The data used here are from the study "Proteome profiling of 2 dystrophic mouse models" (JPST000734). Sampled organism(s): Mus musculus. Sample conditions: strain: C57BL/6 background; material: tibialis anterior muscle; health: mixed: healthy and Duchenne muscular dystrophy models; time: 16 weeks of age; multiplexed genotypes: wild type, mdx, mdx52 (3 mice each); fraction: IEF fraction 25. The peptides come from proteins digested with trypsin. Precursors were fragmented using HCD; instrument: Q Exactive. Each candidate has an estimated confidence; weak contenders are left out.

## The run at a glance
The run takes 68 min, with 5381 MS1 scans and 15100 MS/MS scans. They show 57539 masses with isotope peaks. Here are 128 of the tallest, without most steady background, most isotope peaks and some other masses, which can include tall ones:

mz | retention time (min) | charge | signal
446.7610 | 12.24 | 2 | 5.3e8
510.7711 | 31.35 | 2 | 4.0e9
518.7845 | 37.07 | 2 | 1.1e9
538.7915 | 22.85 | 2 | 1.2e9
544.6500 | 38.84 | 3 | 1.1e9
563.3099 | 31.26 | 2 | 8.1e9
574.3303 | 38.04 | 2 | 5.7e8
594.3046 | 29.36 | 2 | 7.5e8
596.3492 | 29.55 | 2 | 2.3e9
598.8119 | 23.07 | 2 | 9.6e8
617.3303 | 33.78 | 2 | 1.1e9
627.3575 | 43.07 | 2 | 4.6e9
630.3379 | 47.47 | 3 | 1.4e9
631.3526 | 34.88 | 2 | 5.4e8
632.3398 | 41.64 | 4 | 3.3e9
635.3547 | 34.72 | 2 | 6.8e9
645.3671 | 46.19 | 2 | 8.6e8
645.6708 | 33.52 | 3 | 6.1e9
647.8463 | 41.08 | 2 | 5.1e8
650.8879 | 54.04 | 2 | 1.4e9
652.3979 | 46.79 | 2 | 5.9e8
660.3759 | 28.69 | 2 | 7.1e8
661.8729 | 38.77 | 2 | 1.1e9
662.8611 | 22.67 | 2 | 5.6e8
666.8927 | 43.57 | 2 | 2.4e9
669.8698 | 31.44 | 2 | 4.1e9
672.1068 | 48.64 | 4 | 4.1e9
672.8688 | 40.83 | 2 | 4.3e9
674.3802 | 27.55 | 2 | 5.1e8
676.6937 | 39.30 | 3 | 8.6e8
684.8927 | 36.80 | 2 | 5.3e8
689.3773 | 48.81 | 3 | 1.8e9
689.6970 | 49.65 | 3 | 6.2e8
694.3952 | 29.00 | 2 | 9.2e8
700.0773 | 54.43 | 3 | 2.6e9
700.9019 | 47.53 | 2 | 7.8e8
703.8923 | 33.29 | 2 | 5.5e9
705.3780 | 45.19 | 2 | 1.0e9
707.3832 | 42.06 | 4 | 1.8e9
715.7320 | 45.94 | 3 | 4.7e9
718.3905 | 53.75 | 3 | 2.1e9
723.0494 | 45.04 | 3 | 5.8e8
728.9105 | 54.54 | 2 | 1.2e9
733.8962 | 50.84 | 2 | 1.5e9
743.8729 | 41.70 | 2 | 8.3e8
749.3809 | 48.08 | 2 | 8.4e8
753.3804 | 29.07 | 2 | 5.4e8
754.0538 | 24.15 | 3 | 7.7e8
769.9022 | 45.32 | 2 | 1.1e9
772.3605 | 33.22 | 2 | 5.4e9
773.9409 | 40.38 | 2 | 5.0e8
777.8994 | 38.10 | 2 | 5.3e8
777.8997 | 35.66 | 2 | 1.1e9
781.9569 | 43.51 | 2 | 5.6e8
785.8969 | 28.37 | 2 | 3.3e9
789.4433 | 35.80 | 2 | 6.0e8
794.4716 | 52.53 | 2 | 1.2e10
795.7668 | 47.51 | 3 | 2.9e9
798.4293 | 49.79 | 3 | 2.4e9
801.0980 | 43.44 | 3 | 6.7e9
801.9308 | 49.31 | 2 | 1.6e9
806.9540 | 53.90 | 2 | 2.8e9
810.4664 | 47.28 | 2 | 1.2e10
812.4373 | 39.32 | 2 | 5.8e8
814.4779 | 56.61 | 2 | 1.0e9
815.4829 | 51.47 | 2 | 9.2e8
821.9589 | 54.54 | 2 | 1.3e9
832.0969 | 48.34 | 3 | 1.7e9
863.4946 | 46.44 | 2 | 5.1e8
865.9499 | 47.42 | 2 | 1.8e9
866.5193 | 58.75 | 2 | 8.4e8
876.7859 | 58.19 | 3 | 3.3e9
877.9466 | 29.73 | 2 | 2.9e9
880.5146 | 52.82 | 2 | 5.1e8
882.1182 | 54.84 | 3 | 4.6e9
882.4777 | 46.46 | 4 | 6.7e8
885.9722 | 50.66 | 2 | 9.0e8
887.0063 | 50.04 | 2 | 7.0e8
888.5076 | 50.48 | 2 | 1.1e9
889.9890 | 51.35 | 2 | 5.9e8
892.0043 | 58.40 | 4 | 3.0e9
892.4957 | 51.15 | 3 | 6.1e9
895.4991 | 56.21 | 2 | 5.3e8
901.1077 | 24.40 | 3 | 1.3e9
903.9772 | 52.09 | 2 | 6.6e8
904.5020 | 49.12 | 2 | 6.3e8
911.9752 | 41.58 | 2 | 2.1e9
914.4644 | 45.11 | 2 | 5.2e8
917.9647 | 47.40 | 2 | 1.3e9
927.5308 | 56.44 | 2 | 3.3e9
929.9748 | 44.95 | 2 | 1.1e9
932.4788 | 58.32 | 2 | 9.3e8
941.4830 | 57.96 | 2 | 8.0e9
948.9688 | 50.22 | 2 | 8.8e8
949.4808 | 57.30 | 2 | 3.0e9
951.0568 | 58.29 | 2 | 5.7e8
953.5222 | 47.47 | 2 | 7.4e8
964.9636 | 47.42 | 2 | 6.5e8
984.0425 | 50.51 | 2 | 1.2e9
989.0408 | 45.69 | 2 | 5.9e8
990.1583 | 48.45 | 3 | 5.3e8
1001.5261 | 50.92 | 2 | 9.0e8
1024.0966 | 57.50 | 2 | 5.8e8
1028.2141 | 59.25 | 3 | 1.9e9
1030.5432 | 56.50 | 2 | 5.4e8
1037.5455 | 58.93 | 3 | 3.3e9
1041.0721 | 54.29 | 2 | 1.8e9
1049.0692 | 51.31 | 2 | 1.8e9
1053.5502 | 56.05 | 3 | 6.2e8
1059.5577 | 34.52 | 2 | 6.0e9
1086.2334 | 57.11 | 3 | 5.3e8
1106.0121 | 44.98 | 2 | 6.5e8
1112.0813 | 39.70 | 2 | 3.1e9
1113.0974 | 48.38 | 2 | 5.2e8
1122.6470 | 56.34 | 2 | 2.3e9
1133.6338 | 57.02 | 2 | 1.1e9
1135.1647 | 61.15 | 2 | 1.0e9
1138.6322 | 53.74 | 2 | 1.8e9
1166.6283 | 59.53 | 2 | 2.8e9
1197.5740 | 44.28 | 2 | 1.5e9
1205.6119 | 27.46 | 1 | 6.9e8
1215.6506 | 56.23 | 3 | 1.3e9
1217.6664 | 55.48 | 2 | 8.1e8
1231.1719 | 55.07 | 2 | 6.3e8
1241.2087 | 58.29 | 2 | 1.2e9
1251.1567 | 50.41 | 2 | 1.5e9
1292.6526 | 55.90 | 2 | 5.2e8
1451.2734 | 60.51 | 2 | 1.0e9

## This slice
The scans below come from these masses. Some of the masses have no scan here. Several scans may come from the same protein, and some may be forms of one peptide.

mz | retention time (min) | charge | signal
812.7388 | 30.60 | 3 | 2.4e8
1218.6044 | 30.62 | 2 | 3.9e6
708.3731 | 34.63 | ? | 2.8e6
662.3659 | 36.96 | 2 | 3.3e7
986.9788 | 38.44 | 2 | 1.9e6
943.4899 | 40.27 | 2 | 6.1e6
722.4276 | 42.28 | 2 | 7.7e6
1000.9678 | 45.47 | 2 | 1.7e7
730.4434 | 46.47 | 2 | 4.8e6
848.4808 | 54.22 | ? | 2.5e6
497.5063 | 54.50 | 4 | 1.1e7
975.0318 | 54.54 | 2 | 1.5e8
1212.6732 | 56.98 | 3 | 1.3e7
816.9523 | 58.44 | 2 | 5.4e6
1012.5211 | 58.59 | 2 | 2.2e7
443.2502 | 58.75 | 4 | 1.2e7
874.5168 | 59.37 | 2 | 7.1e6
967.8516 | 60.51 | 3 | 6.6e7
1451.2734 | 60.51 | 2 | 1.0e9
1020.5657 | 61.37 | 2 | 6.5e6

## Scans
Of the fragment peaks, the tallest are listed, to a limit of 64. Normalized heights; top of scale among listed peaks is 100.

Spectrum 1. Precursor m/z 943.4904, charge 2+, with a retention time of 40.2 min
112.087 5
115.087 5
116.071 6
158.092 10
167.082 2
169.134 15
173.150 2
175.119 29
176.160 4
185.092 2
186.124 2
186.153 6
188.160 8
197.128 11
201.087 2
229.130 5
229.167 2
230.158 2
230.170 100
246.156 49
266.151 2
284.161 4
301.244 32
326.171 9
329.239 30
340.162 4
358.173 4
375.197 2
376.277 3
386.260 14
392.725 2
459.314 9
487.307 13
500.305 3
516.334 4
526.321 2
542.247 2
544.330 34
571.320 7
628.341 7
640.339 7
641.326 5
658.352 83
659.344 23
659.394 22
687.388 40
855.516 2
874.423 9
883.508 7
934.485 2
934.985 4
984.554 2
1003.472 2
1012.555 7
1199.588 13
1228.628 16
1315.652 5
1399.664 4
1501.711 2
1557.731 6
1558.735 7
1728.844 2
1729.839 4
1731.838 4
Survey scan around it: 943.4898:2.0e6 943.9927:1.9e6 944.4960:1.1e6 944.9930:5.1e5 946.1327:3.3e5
Matched peaks: 175.119 y1, 246.156 y2, 375.197 y3, 571.320 y5, 658.352 y6, 874.423 y8, 1003.472 y9, 1199.588 y11, 1399.664 y13, 1557.731 y15, 329.239 b1, 386.260 b2, 487.307 b3, 544.330 b4, 687.388 b5, 883.508 b7, 1012.555 b8, 1228.628 b10, 1315.652 b11, 158.092 y1-NH3, 229.130 y2-NH3, 358.173 y3-NH3, 640.339 y6-H2O, 641.326 y6-NH3, 526.321 b4-H2O, 301.244 a1, 459.314 a3, 516.334 a4, 659.394 a5, 855.516 a7, 984.554 a8, 934.485 precursor-H2O 2+, 167.082 int. SP-H2O, 169.134 int. PV-CO, 185.092 int. SP, 197.128 int. PV, 201.087 int. GE[+14.0157], 266.151 int. SPV-H2O, 284.161 int. SPV, 326.171 int. PVE, 542.247 int. PVETD, 112.087 Imm-R-NH3, 230.170 whole tag, 934.985 precursor-H2O 2+ M+1, 1558.735 y15 M+1
Best match: [+229.1629]-VGTGE[+14.0157]PVETDSPVEAR (prob. 0.90)

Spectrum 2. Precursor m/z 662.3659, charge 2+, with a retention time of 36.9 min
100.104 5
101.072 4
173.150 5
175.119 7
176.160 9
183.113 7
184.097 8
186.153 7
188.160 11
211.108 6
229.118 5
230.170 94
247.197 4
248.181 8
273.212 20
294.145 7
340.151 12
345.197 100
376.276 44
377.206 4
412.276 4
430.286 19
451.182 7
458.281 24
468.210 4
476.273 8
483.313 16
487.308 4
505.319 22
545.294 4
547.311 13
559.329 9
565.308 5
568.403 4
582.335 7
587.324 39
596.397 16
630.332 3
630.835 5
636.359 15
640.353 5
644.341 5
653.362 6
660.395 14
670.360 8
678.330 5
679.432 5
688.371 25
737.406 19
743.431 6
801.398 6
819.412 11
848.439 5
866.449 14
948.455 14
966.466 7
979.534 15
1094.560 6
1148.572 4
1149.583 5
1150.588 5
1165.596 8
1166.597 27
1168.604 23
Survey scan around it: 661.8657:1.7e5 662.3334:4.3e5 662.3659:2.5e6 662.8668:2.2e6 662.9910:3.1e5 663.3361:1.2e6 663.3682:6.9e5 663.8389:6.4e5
Matched peaks: 376.276 y1, 505.319 y2, 636.359 y3, 737.406 y4, 866.449 y5, 979.534 y6, 345.197 b1, 458.281 b2, 587.324 b3, 688.371 b4, 819.412 b5, 948.455 b6, 487.308 y2-H2O, 848.439 y5-H2O, 670.360 b4-H2O, 801.398 b5-H2O, 430.286 a2, 559.329 a3, 653.362 precursor-H2O 2+, 230.170 whole tag
Best match: [+229.1629]-DIETMEK[+229.1629] (prob. 0.99)

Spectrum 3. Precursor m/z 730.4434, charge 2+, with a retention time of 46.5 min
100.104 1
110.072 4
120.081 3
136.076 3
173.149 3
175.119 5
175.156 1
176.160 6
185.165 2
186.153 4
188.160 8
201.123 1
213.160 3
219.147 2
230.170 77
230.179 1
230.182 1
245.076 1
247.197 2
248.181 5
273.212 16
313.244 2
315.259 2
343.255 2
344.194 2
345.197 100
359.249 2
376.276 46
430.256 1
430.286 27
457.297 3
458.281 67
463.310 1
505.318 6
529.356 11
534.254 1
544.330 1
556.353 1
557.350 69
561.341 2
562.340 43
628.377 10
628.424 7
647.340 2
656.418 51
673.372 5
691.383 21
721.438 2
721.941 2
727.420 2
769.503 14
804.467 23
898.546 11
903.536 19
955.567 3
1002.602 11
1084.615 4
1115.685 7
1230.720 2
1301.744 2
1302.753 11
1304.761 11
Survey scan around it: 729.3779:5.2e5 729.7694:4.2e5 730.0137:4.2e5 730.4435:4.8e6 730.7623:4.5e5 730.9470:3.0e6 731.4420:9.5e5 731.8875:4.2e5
Matched peaks: 376.276 y1, 505.318 y2, 562.340 y3, 691.383 y4, 804.467 y5, 903.536 y6, 1002.602 y7, 1115.685 y8, 345.197 b1, 458.281 b2, 557.350 b3, 656.418 b4, 769.503 b5, 898.546 b6, 955.567 b7, 1084.615 b8, 359.249 y1-NH3, 544.330 y3-H2O, 673.372 y4-H2O, 430.286 a2, 529.356 a3, 628.424 a4, 721.438 precursor-H2O 2+, 185.165 int. IV-CO, 213.160 int. IV, 230.170 whole tag, 721.941 precursor-H2O 2+ M+1
Best match: [+229.1629]-DIVVIEGEK[+229.1629] (prob. 0.99)

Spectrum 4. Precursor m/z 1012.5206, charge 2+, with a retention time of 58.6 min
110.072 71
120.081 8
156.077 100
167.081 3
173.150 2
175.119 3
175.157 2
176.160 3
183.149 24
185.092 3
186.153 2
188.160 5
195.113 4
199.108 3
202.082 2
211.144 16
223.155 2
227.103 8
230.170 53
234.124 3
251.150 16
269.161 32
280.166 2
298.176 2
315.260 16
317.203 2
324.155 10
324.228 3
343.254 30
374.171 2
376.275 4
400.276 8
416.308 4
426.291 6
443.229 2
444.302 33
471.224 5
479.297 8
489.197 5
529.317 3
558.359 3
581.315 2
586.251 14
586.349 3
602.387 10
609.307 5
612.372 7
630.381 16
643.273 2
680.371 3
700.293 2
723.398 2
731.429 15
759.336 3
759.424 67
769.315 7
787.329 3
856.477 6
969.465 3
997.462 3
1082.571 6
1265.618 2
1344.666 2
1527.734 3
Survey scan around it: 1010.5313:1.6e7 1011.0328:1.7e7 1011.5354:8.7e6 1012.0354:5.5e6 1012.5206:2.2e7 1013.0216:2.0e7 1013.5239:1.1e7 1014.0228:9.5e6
Matched peaks: 156.077 y1, 269.161 y2, 479.297 y4, 680.371 y7, 1265.618 y12, 343.254 b1, 444.302 b2, 630.381 b3, 759.424 b4, 856.477 b5, 1082.571 b7, 1344.666 b9, 251.150 y2-H2O, 426.291 b2-H2O, 612.372 b3-H2O, 1527.734 b12-H2O, 315.260 a1, 416.308 a2, 602.387 a3, 731.429 a4, 167.081 int. SP-H2O, 183.149 int. PI-CO, 185.092 int. SP, 195.113 int. PP, 199.108 int. EP-CO, 202.082 int. GGS, 211.144 int. PI, 227.103 int. EP, 280.166 int. SPI-H2O, 298.176 int. SPI, 324.155 int. EPP, 324.228 int. PIL, 374.171 int. PEF, 471.224 int. PPEF, 489.197 int. PEFD, 586.251 int. PPEFD, 643.273 int. PPEFDG, 110.072 Imm-H, 120.081 Imm-F, 230.170 whole tag
Best match: [+229.1629]-LTWEPPEFDGGSPILH (prob. 0.99)

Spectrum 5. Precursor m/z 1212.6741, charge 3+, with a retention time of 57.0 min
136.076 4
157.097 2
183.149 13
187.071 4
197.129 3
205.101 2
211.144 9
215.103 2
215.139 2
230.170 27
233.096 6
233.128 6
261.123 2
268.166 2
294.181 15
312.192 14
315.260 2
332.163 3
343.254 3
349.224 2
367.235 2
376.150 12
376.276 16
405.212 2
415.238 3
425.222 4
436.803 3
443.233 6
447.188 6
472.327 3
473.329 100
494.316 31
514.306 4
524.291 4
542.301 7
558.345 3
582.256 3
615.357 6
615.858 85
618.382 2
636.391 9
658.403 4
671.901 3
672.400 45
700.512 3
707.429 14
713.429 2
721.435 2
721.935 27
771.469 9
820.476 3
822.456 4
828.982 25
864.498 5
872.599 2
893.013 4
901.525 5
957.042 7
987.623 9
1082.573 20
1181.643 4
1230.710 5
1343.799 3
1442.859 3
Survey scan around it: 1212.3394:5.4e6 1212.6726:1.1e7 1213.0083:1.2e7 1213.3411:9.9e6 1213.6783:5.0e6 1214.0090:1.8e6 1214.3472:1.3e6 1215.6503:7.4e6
Matched peaks: 376.276 y1, 473.329 y2, 636.391 y3, 707.429 y4, 822.456 y5, 1082.573 y7, 1181.643 y8, 343.254 b1, 700.512 b2, 872.599 b4, 436.803 b4 2+, 987.623 b5, 494.316 b5 2+, 558.345 b6 2+, 1230.710 b7, 615.858 b7 2+, 1343.799 b8, 672.400 b8 2+, 1442.859 b9, 721.935 b9 2+, 771.469 b10 2+, 828.982 b11 2+, 864.498 b12 2+, 893.013 b13 2+, 957.042 b14 2+, 618.382 y3-H2O, 820.476 b11-NH3 2+, 315.260 a1, 183.149 int. PL-CO, 187.071 int. AD, 197.129 int. VP, 205.101 int. TM-CO, 211.144 int. PL, 215.103 int. VD, 215.139 int. LT, 233.096 int. TM, 233.128 int. PY-CO, 261.123 int. PY, 294.181 int. PLT-H2O, 312.192 int. PLT, 332.163 int. TMV, 376.150 int. PYD, 443.233 int. PLTM, 447.188 int. PYDA, 542.301 int. PLTMV, 136.076 Imm-Y, 230.170 whole tag
Best match: [+229.1629]-IK[+229.1629]TADQDLVVDAGQPLTMVVPYDAYPK[+229.1629] selected as M+1 (prob. 0.99)

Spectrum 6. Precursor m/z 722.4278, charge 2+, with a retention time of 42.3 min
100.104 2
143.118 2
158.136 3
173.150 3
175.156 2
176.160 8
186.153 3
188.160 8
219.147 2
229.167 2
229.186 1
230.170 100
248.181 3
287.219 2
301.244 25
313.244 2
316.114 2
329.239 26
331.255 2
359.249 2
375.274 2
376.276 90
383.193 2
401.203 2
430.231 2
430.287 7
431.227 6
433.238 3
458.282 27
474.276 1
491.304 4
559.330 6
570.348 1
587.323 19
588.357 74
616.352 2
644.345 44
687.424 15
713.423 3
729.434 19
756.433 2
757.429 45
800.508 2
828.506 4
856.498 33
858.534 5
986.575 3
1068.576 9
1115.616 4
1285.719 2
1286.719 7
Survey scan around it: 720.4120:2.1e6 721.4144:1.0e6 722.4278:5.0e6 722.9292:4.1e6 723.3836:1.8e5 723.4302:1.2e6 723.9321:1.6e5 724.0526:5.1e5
Matched peaks: 376.276 y1, 491.304 y2, 588.357 y3, 687.424 y4, 800.508 y5, 986.575 y7, 1115.616 y8, 329.239 b1, 458.282 b2, 587.323 b3, 644.345 b4, 757.429 b5, 856.498 b6, 1068.576 b8, 359.249 y1-NH3, 474.276 y2-NH3, 570.348 y3-H2O, 301.244 a1, 430.287 a2, 559.330 a3, 616.352 a4, 729.434 a5, 828.506 a6, 713.423 precursor-H2O 2+, 316.114 int. EEG, 230.170 whole tag
Best match: [+229.1629]-VEEGIVPDK[+229.1629] (prob. 0.99)

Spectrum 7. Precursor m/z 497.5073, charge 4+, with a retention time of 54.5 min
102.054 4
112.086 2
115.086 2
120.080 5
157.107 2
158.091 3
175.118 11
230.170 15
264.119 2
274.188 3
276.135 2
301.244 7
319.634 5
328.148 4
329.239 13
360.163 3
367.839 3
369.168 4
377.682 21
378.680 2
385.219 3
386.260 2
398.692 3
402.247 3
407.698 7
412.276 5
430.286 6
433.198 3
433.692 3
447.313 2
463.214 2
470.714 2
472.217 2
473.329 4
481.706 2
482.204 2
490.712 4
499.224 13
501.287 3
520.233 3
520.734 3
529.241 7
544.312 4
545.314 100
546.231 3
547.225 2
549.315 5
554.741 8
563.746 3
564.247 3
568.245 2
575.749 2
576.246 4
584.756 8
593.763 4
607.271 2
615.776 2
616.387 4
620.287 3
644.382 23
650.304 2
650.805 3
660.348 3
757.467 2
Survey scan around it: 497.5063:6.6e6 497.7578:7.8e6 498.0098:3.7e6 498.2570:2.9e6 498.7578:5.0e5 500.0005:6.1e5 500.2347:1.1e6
Matched peaks: 175.118 y1, 274.188 y2, 402.247 y3, 549.315 y4, 472.217 y7 2+, 615.776 y10 2+, 329.239 b1, 430.286 b2, 545.314 b3, 644.382 b4, 757.467 b5, 157.107 y1-H2O, 158.091 y1-NH3, 385.219 y3-NH3, 660.348 y5-NH3, 463.214 y7-H2O 2+, 412.276 b2-H2O, 301.244 a1, 616.387 a4, 276.135 int. QF, 102.054 Imm-E, 112.086 Imm-R-NH3, 120.080 Imm-F, 230.170 whole tag
Best match: [+229.1629]-VTDVIEGTEVQFQVR and a calcium ion in place of two protons (+37.947 Da), position not fixed by the fragments (prob. 0.90)

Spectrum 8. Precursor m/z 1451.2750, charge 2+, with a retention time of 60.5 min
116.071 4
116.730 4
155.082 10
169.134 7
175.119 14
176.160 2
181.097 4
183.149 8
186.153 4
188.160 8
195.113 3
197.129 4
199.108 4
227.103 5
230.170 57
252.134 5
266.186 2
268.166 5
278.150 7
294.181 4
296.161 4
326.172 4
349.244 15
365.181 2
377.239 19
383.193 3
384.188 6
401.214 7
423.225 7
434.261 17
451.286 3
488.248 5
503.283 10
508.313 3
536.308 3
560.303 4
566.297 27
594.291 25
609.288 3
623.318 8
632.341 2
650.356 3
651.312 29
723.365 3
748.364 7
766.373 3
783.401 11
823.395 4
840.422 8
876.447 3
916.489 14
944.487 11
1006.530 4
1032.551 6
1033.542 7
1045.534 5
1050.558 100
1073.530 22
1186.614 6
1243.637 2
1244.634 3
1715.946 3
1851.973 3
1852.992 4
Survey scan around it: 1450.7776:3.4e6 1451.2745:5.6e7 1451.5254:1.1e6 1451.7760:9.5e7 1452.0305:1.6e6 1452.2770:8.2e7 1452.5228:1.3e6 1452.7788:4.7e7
Matched peaks: 175.119 y1, 401.214 y3, 488.248 y4, 783.401 y7, 840.422 y8, 1050.558 y10, 1715.946 y17, 377.239 b1, 434.261 b2, 594.291 b3, 651.312 b4, 748.364 b5, 944.487 b7, 1073.530 b8, 1186.614 b9, 1243.637 b10, 1851.973 b16, 384.188 y3-NH3, 766.373 y7-NH3, 823.395 y8-NH3, 1032.551 y10-H2O, 349.244 a1, 566.297 a3, 623.318 a4, 916.489 a7, 1045.534 a8, 155.082 int. GP, 169.134 int. PV-CO, 181.097 int. PT-H2O, 195.113 int. PP, 197.129 int. PV, 199.108 int. PT, 227.103 int. PE, 252.134 int. GPP, 268.166 int. IGP, 278.150 int. PPT-H2O, 294.181 int. PPV, 296.161 int. PPT, 326.172 int. PVE, 383.193 int. AVDP, 423.225 int. PPVE, 536.308 int. PPVEI, 609.288 int. PPTSPE, 230.170 whole tag, 1244.634 b10 M+1, 1852.992 b16 M+1
Best match: [+229.1629]-FGC[+57.0215]GPPVEIGPILAVDPLGPPTSPER (prob. 0.99)

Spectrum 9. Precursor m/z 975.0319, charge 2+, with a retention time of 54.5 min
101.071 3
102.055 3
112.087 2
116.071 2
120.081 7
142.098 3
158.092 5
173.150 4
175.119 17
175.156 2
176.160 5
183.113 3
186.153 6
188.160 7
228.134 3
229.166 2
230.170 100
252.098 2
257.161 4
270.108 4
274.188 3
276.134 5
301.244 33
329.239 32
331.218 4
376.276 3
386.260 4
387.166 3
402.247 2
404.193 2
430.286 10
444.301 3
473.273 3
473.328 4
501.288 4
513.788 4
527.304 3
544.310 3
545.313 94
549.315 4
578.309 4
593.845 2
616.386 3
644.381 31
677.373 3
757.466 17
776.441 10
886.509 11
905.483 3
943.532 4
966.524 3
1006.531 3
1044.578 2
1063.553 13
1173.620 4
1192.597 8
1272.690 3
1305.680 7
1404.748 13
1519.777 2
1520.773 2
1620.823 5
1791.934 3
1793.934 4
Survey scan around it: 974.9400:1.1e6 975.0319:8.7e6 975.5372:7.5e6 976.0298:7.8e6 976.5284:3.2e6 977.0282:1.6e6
Compared with scan 7, the neutral mass is about 37.95 Da lighter. Recurring here: that scan's b2, b3, b4, b5, y1, y2, y3 and y4.
Matched peaks: 175.119 y1, 274.188 y2, 402.247 y3, 549.315 y4, 677.373 y5, 776.441 y6, 905.483 y7, 1006.531 y8, 1063.553 y9, 1192.597 y10, 1305.680 y11, 1404.748 y12, 1519.777 y13, 1620.823 y14, 329.239 b1, 430.286 b2, 545.313 b3, 644.381 b4, 757.466 b5, 886.509 b6, 943.532 b7, 1044.578 b8, 1173.620 b9, 1272.690 b10, 158.092 y1-NH3, 257.161 y2-NH3, 527.304 b3-H2O, 301.244 a1, 616.386 a4, 966.524 precursor-NH3 2+, 228.134 int. VQ, 276.134 int. QF, 404.193 int. QFQ, 101.071 Imm-Q, 102.055 Imm-E, 112.087 Imm-R-NH3, 120.081 Imm-F, 230.170 whole tag, 1520.773 y13 M+1
Best match: [+229.1629]-VTDVIEGTEVQFQVR (prob. 0.99)

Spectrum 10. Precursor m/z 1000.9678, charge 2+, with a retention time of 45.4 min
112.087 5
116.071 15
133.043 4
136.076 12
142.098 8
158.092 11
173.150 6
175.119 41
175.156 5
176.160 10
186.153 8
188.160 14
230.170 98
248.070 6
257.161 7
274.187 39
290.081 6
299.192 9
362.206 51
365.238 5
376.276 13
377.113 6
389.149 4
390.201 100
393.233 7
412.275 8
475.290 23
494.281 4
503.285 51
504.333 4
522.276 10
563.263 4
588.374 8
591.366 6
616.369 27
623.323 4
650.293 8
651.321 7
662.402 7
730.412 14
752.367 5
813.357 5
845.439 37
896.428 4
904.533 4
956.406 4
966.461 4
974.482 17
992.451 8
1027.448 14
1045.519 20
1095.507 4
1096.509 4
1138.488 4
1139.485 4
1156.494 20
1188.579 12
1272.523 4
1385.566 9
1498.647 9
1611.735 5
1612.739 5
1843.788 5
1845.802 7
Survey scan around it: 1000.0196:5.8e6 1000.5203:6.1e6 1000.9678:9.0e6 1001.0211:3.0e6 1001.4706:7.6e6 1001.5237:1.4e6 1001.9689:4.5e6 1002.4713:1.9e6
Matched peaks: 175.119 y1, 274.187 y2, 563.263 y4, 650.293 y5, 813.357 y6, 956.406 y7, 1027.448 y8, 1156.494 y9, 1385.566 y11, 1498.647 y12, 1611.735 y13, 390.201 b1, 503.285 b2, 616.369 b3, 730.412 b4, 845.439 b5, 974.482 b6, 1045.519 b7, 1188.579 b8, 158.092 y1-NH3, 257.161 y2-NH3, 1138.488 y9-H2O, 362.206 a1, 475.290 a2, 588.374 a3, 992.451 precursor-NH3 2+, 248.070 int. SC[+57.0215], 290.081 int. C[+57.0215]E, 377.113 int. SC[+57.0215]E, 389.149 int. C[+57.0215]EV, 112.087 Imm-R-NH3, 133.043 Imm-C(cam), 136.076 Imm-Y, 230.170 whole tag, 1139.485 y9-H2O M+1, 1612.739 y13 M+1
Best match: [+229.1629]-C[+57.0215]LLNDEAE[+14.0157]YSC[+57.0215]EVR (prob. 0.90)

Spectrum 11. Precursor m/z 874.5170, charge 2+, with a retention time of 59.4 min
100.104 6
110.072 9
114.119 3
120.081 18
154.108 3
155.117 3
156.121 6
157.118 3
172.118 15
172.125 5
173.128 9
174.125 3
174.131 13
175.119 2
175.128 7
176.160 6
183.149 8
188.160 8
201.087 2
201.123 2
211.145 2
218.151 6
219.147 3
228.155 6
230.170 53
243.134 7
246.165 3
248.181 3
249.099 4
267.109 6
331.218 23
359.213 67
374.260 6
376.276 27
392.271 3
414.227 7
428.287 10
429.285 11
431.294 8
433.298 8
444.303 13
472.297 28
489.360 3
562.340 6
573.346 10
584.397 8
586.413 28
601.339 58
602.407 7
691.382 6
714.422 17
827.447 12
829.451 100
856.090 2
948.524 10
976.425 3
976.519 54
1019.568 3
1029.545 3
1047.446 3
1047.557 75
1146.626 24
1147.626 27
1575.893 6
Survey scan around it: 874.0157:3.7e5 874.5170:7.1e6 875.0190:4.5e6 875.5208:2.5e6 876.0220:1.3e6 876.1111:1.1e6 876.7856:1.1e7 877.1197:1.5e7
Matched peaks: 376.276 y1, 489.360 y2, 602.407 y3, 359.213 b1, 472.297 b2, 601.339 b3, 714.422 b4, 829.451 b5, 976.519 b6, 1047.557 b7, 1146.626 b8, 584.397 y3-H2O, 1029.545 b7-H2O, 331.218 a1, 444.303 a2, 573.346 a3, 948.524 a6, 1019.568 a7, 243.134 int. IE, 120.081 Imm-F, 230.170 whole tag, 1147.626 b8 M+1
Best match: [+229.1629]-EIELDFAVP[+15.9949]LK[+229.1629] (prob. 0.90)

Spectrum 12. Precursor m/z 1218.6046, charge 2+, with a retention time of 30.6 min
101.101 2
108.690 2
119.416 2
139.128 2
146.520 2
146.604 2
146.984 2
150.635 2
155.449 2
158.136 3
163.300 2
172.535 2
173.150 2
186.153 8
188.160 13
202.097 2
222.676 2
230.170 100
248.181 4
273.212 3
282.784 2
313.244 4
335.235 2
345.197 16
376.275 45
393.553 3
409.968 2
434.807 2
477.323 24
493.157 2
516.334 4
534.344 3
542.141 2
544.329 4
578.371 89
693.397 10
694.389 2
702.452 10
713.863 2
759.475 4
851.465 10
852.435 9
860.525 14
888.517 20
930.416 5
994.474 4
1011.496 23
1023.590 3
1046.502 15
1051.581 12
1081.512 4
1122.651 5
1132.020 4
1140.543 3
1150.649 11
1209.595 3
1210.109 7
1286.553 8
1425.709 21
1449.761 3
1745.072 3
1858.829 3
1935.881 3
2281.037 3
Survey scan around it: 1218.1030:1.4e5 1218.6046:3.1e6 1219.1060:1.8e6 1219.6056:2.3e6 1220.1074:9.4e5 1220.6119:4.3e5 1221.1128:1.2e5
Matched peaks: 376.275 y1, 477.323 y2, 578.371 y3, 693.397 y4, 851.465 y6, 1011.496 y7, 1286.553 y9, 1046.502 y14 2+, 345.197 b1, 702.452 b2, 759.475 b3, 888.517 b4, 1051.581 b5, 1150.649 b6, 1425.709 b8, 1858.829 b12, 994.474 y7-NH3, 860.525 a4, 1023.590 a5, 1122.651 a6, 1209.595 precursor-H2O 2+, 544.329 int. K[+229.1629]GE, 230.170 whole tag
Best match: [+229.1629]-DK[+229.1629]GEYVC[+57.0215]DC[+57.0215]GTDTTK[+229.1629] (prob. 0.99)

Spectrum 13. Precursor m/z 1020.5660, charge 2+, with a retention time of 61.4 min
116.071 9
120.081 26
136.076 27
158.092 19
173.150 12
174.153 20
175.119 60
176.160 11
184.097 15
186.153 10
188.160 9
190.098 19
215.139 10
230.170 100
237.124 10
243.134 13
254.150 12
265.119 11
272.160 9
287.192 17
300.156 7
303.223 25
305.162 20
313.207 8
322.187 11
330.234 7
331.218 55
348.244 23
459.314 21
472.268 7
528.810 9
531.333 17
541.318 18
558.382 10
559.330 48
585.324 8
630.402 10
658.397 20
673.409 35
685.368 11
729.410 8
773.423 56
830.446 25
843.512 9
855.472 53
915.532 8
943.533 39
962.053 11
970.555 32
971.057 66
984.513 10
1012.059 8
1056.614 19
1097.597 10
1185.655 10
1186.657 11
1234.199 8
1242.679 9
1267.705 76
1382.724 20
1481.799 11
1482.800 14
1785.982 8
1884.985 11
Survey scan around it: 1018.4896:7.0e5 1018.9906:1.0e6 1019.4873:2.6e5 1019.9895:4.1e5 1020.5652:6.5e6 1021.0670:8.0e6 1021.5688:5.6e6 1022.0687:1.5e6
Matched peaks: 175.119 y1, 322.187 y2, 685.368 y5, 855.472 y7, 984.513 y8, 1097.597 y9, 1267.705 y11, 1382.724 y12, 1481.799 y13, 331.218 b1, 559.330 b2, 658.397 b3, 773.423 b4, 830.446 b5, 943.533 b6, 1056.614 b7, 528.810 b7 2+, 1185.655 b8, 1242.679 b9, 158.092 y1-NH3, 305.162 y2-NH3, 541.318 b2-H2O, 303.223 a1, 531.333 a2, 630.402 a3, 915.532 a6, 1012.059 precursor-NH3 2+, 215.139 int. LT, 237.124 int. TY-CO, 243.134 int. LE, 254.150 int. GLT-H2O, 265.119 int. TY, 272.160 int. GLT, 300.156 int. LEG, 120.081 Imm-F, 136.076 Imm-Y, 230.170 whole tag, 1186.657 b8 M+1, 1482.800 y13 M+1
Best match: [+229.1629]-TK[+100.0160]VDGLLEGLTYVFR (prob. 0.90)

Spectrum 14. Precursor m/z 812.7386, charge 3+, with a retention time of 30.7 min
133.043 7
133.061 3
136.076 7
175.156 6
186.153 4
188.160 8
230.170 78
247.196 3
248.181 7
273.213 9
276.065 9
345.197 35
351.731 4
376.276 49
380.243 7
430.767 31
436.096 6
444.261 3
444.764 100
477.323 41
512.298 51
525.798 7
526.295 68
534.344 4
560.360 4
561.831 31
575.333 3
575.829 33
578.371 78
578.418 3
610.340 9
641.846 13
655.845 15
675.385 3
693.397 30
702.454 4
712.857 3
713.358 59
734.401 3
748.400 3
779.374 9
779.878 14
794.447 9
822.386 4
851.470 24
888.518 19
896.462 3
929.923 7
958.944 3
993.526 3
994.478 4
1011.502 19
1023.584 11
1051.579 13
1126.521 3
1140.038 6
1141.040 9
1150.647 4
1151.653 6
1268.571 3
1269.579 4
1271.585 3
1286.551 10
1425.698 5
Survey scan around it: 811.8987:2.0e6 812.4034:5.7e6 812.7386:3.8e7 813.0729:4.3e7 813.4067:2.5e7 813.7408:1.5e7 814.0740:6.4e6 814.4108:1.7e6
Same neutral mass as scan 12, at another charge and at about the same time. The peaks in common include that scan's b8, y1, y2, y3, y4, y6, y7 and y9.
Matched peaks: 376.276 y1, 477.323 y2, 578.371 y3, 693.397 y4, 794.447 y5, 851.470 y6, 1011.502 y7, 1126.521 y8, 1286.551 y9, 345.197 b1, 702.454 b2, 351.731 b2 2+, 380.243 b3 2+, 888.518 b4, 444.764 b4 2+, 1051.579 b5, 526.295 b5 2+, 1150.647 b6, 575.829 b6 2+, 655.845 b7 2+, 1425.698 b8, 713.358 b8 2+, 929.923 b12 2+, 560.360 y3-H2O, 675.385 y4-H2O, 994.478 y7-NH3, 1023.584 a5, 276.065 int. C[+57.0215]D, 436.096 int. C[+57.0215]DC[+57.0215], 133.043 Imm-C(cam), 136.076 Imm-Y, 230.170 whole tag
Best match: [+229.1629]-DK[+229.1629]GEYVC[+57.0215]DC[+57.0215]GTDTTK[+229.1629] (prob. 0.99)

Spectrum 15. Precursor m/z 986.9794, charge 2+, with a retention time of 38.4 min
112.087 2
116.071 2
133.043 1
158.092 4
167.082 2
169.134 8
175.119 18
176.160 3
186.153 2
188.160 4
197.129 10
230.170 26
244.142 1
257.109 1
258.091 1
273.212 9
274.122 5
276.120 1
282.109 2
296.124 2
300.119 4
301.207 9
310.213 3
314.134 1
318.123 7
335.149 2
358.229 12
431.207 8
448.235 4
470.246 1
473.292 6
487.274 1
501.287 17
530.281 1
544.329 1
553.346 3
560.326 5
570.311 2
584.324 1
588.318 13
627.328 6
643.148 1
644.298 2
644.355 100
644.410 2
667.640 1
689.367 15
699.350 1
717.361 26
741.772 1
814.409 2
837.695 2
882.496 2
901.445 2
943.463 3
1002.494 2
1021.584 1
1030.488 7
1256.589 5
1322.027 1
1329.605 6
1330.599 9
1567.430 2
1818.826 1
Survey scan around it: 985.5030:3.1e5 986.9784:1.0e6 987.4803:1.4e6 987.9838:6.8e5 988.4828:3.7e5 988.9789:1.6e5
Matched peaks: 175.119 y1, 335.149 y2, 448.235 y3, 644.355 y5, 943.463 y8, 1256.589 y11, 301.207 b1, 358.229 b2, 501.287 b3, 588.318 b4, 717.361 b5, 814.409 b6, 901.445 b7, 1030.488 b8, 1329.605 b11, 158.092 y1-NH3, 318.123 y2-NH3, 431.207 y3-NH3, 627.328 y5-NH3, 570.311 b4-H2O, 699.350 b5-H2O, 273.212 a1, 473.292 a3, 560.326 a4, 689.367 a5, 1002.494 a8, 169.134 int. PV-CO, 197.129 int. PV, 274.122 int. LC[+57.0215], 282.109 int. PSD-H2O, 296.124 int. SEP-H2O, 300.119 int. PSD, 310.213 int. PVL, 314.134 int. SEP, 470.246 int. PVLC[+57.0215], 112.087 Imm-R-NH3, 133.043 Imm-C(cam), 230.170 whole tag, 1330.599 b11 M+1
Best match: [+229.1629]-AGE[+14.0157]SEPSEPSDPVLC[+57.0215]R (prob. 0.90)

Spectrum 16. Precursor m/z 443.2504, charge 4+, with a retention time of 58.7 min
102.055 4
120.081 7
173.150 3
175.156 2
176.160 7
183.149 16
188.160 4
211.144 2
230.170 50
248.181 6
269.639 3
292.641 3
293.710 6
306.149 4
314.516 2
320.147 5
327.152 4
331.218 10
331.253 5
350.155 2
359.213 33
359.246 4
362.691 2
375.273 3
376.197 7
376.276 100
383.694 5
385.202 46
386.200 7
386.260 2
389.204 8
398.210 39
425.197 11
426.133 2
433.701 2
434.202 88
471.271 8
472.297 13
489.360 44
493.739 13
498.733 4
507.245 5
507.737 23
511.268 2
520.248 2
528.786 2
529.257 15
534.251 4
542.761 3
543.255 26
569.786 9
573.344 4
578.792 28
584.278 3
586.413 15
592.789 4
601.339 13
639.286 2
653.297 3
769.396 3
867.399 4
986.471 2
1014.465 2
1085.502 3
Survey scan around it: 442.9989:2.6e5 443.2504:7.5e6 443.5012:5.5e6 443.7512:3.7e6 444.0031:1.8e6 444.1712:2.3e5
Compared with scan 11, the neutral mass is about 21.95 Da heavier. The peaks in common include scan 11's b1, b2, y1 and y2.
Matched peaks: 376.276 y1, 489.360 y2, 586.413 y3, 293.710 y3 2+, 359.213 b1, 472.297 b2, 639.286 b3, 867.399 b5, 1014.465 b6, 1085.502 b7, 359.246 y1-NH3, 331.218 a1, 986.471 a6, 102.055 Imm-E, 120.081 Imm-F, 230.170 whole tag
Best match: [+229.1629]-EIELDFAVPLK[+229.1629] with a calcium ion in place of two protons (+37.947 Da) (unlocalised) (prob. 0.90)

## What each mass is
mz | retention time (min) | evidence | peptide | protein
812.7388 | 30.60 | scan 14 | [+229.1629]-DK[+229.1629]GEYVC[+57.0215]DC[+57.0215]GTDTTK[+229.1629] | Ttn
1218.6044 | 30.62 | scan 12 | [+229.1629]-DK[+229.1629]GEYVC[+57.0215]DC[+57.0215]GTDTTK[+229.1629] | Ttn
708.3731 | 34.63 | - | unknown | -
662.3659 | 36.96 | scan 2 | [+229.1629]-DIETMEK[+229.1629] | Ttn
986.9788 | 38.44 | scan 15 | [+229.1629]-AGE[+14.0157]SEPSEPSDPVLC[+57.0215]R | Ttn
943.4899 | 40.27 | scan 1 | [+229.1629]-VGTGE[+14.0157]PVETDSPVEAR | Ttn
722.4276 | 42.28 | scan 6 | [+229.1629]-VEEGIVPDK[+229.1629] | Ttn
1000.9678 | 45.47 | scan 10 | [+229.1629]-C[+57.0215]LLNDEAE[+14.0157]YSC[+57.0215]EVR | Ttn
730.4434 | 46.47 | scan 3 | [+229.1629]-DIVVIEGEK[+229.1629] | Ttn
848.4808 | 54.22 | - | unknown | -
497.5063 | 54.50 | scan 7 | [+229.1629]-VTDVIEGTEVQFQVR with a calcium ion in place of two protons (+37.947 Da); the site is not settled | Ttn
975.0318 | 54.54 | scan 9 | [+229.1629]-VTDVIEGTEVQFQVR | Ttn
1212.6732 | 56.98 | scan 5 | [+229.1629]-IK[+229.1629]TADQDLVVDAGQPLTMVVPYDAYPK[+229.1629] selected as M+1 | Ttn
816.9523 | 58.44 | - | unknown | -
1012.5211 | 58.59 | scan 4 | [+229.1629]-LTWEPPEFDGGSPILH | Ttn
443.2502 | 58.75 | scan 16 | [+229.1629]-EIELDFAVPLK[+229.1629] + a calcium ion in place of two protons (+37.947 Da) (site open) | Ttn
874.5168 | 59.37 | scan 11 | [+229.1629]-EIELDFAVP[+15.9949]LK[+229.1629] | Ttn
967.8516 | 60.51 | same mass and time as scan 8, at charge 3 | [+229.1629]-FGC[+57.0215]GPPVEIGPILAVDPLGPPTSPER | Ttn
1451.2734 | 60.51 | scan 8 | [+229.1629]-FGC[+57.0215]GPPVEIGPILAVDPLGPPTSPER | Ttn
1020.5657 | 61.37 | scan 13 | [+229.1629]-TK[+100.0160]VDGLLEGLTYVFR | Ttn

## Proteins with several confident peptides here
- Scans 1, 2, 3, 4, 5, 6, 7, 8, 9, 10, 11, 12, 13, 14, 15 and 16: 13 peptides of Titin (Ttn, A2ASS6). These scans cover residues 13272-13282, 13516-13530, 14224-14237, 14531-14537, 14791-14817, 14959-14974, 15852-15867, 16034-16048, 16135-16143, 16184-16192, 16287-16302, 16750-16764 and 17064-17089 of its 35213 residues.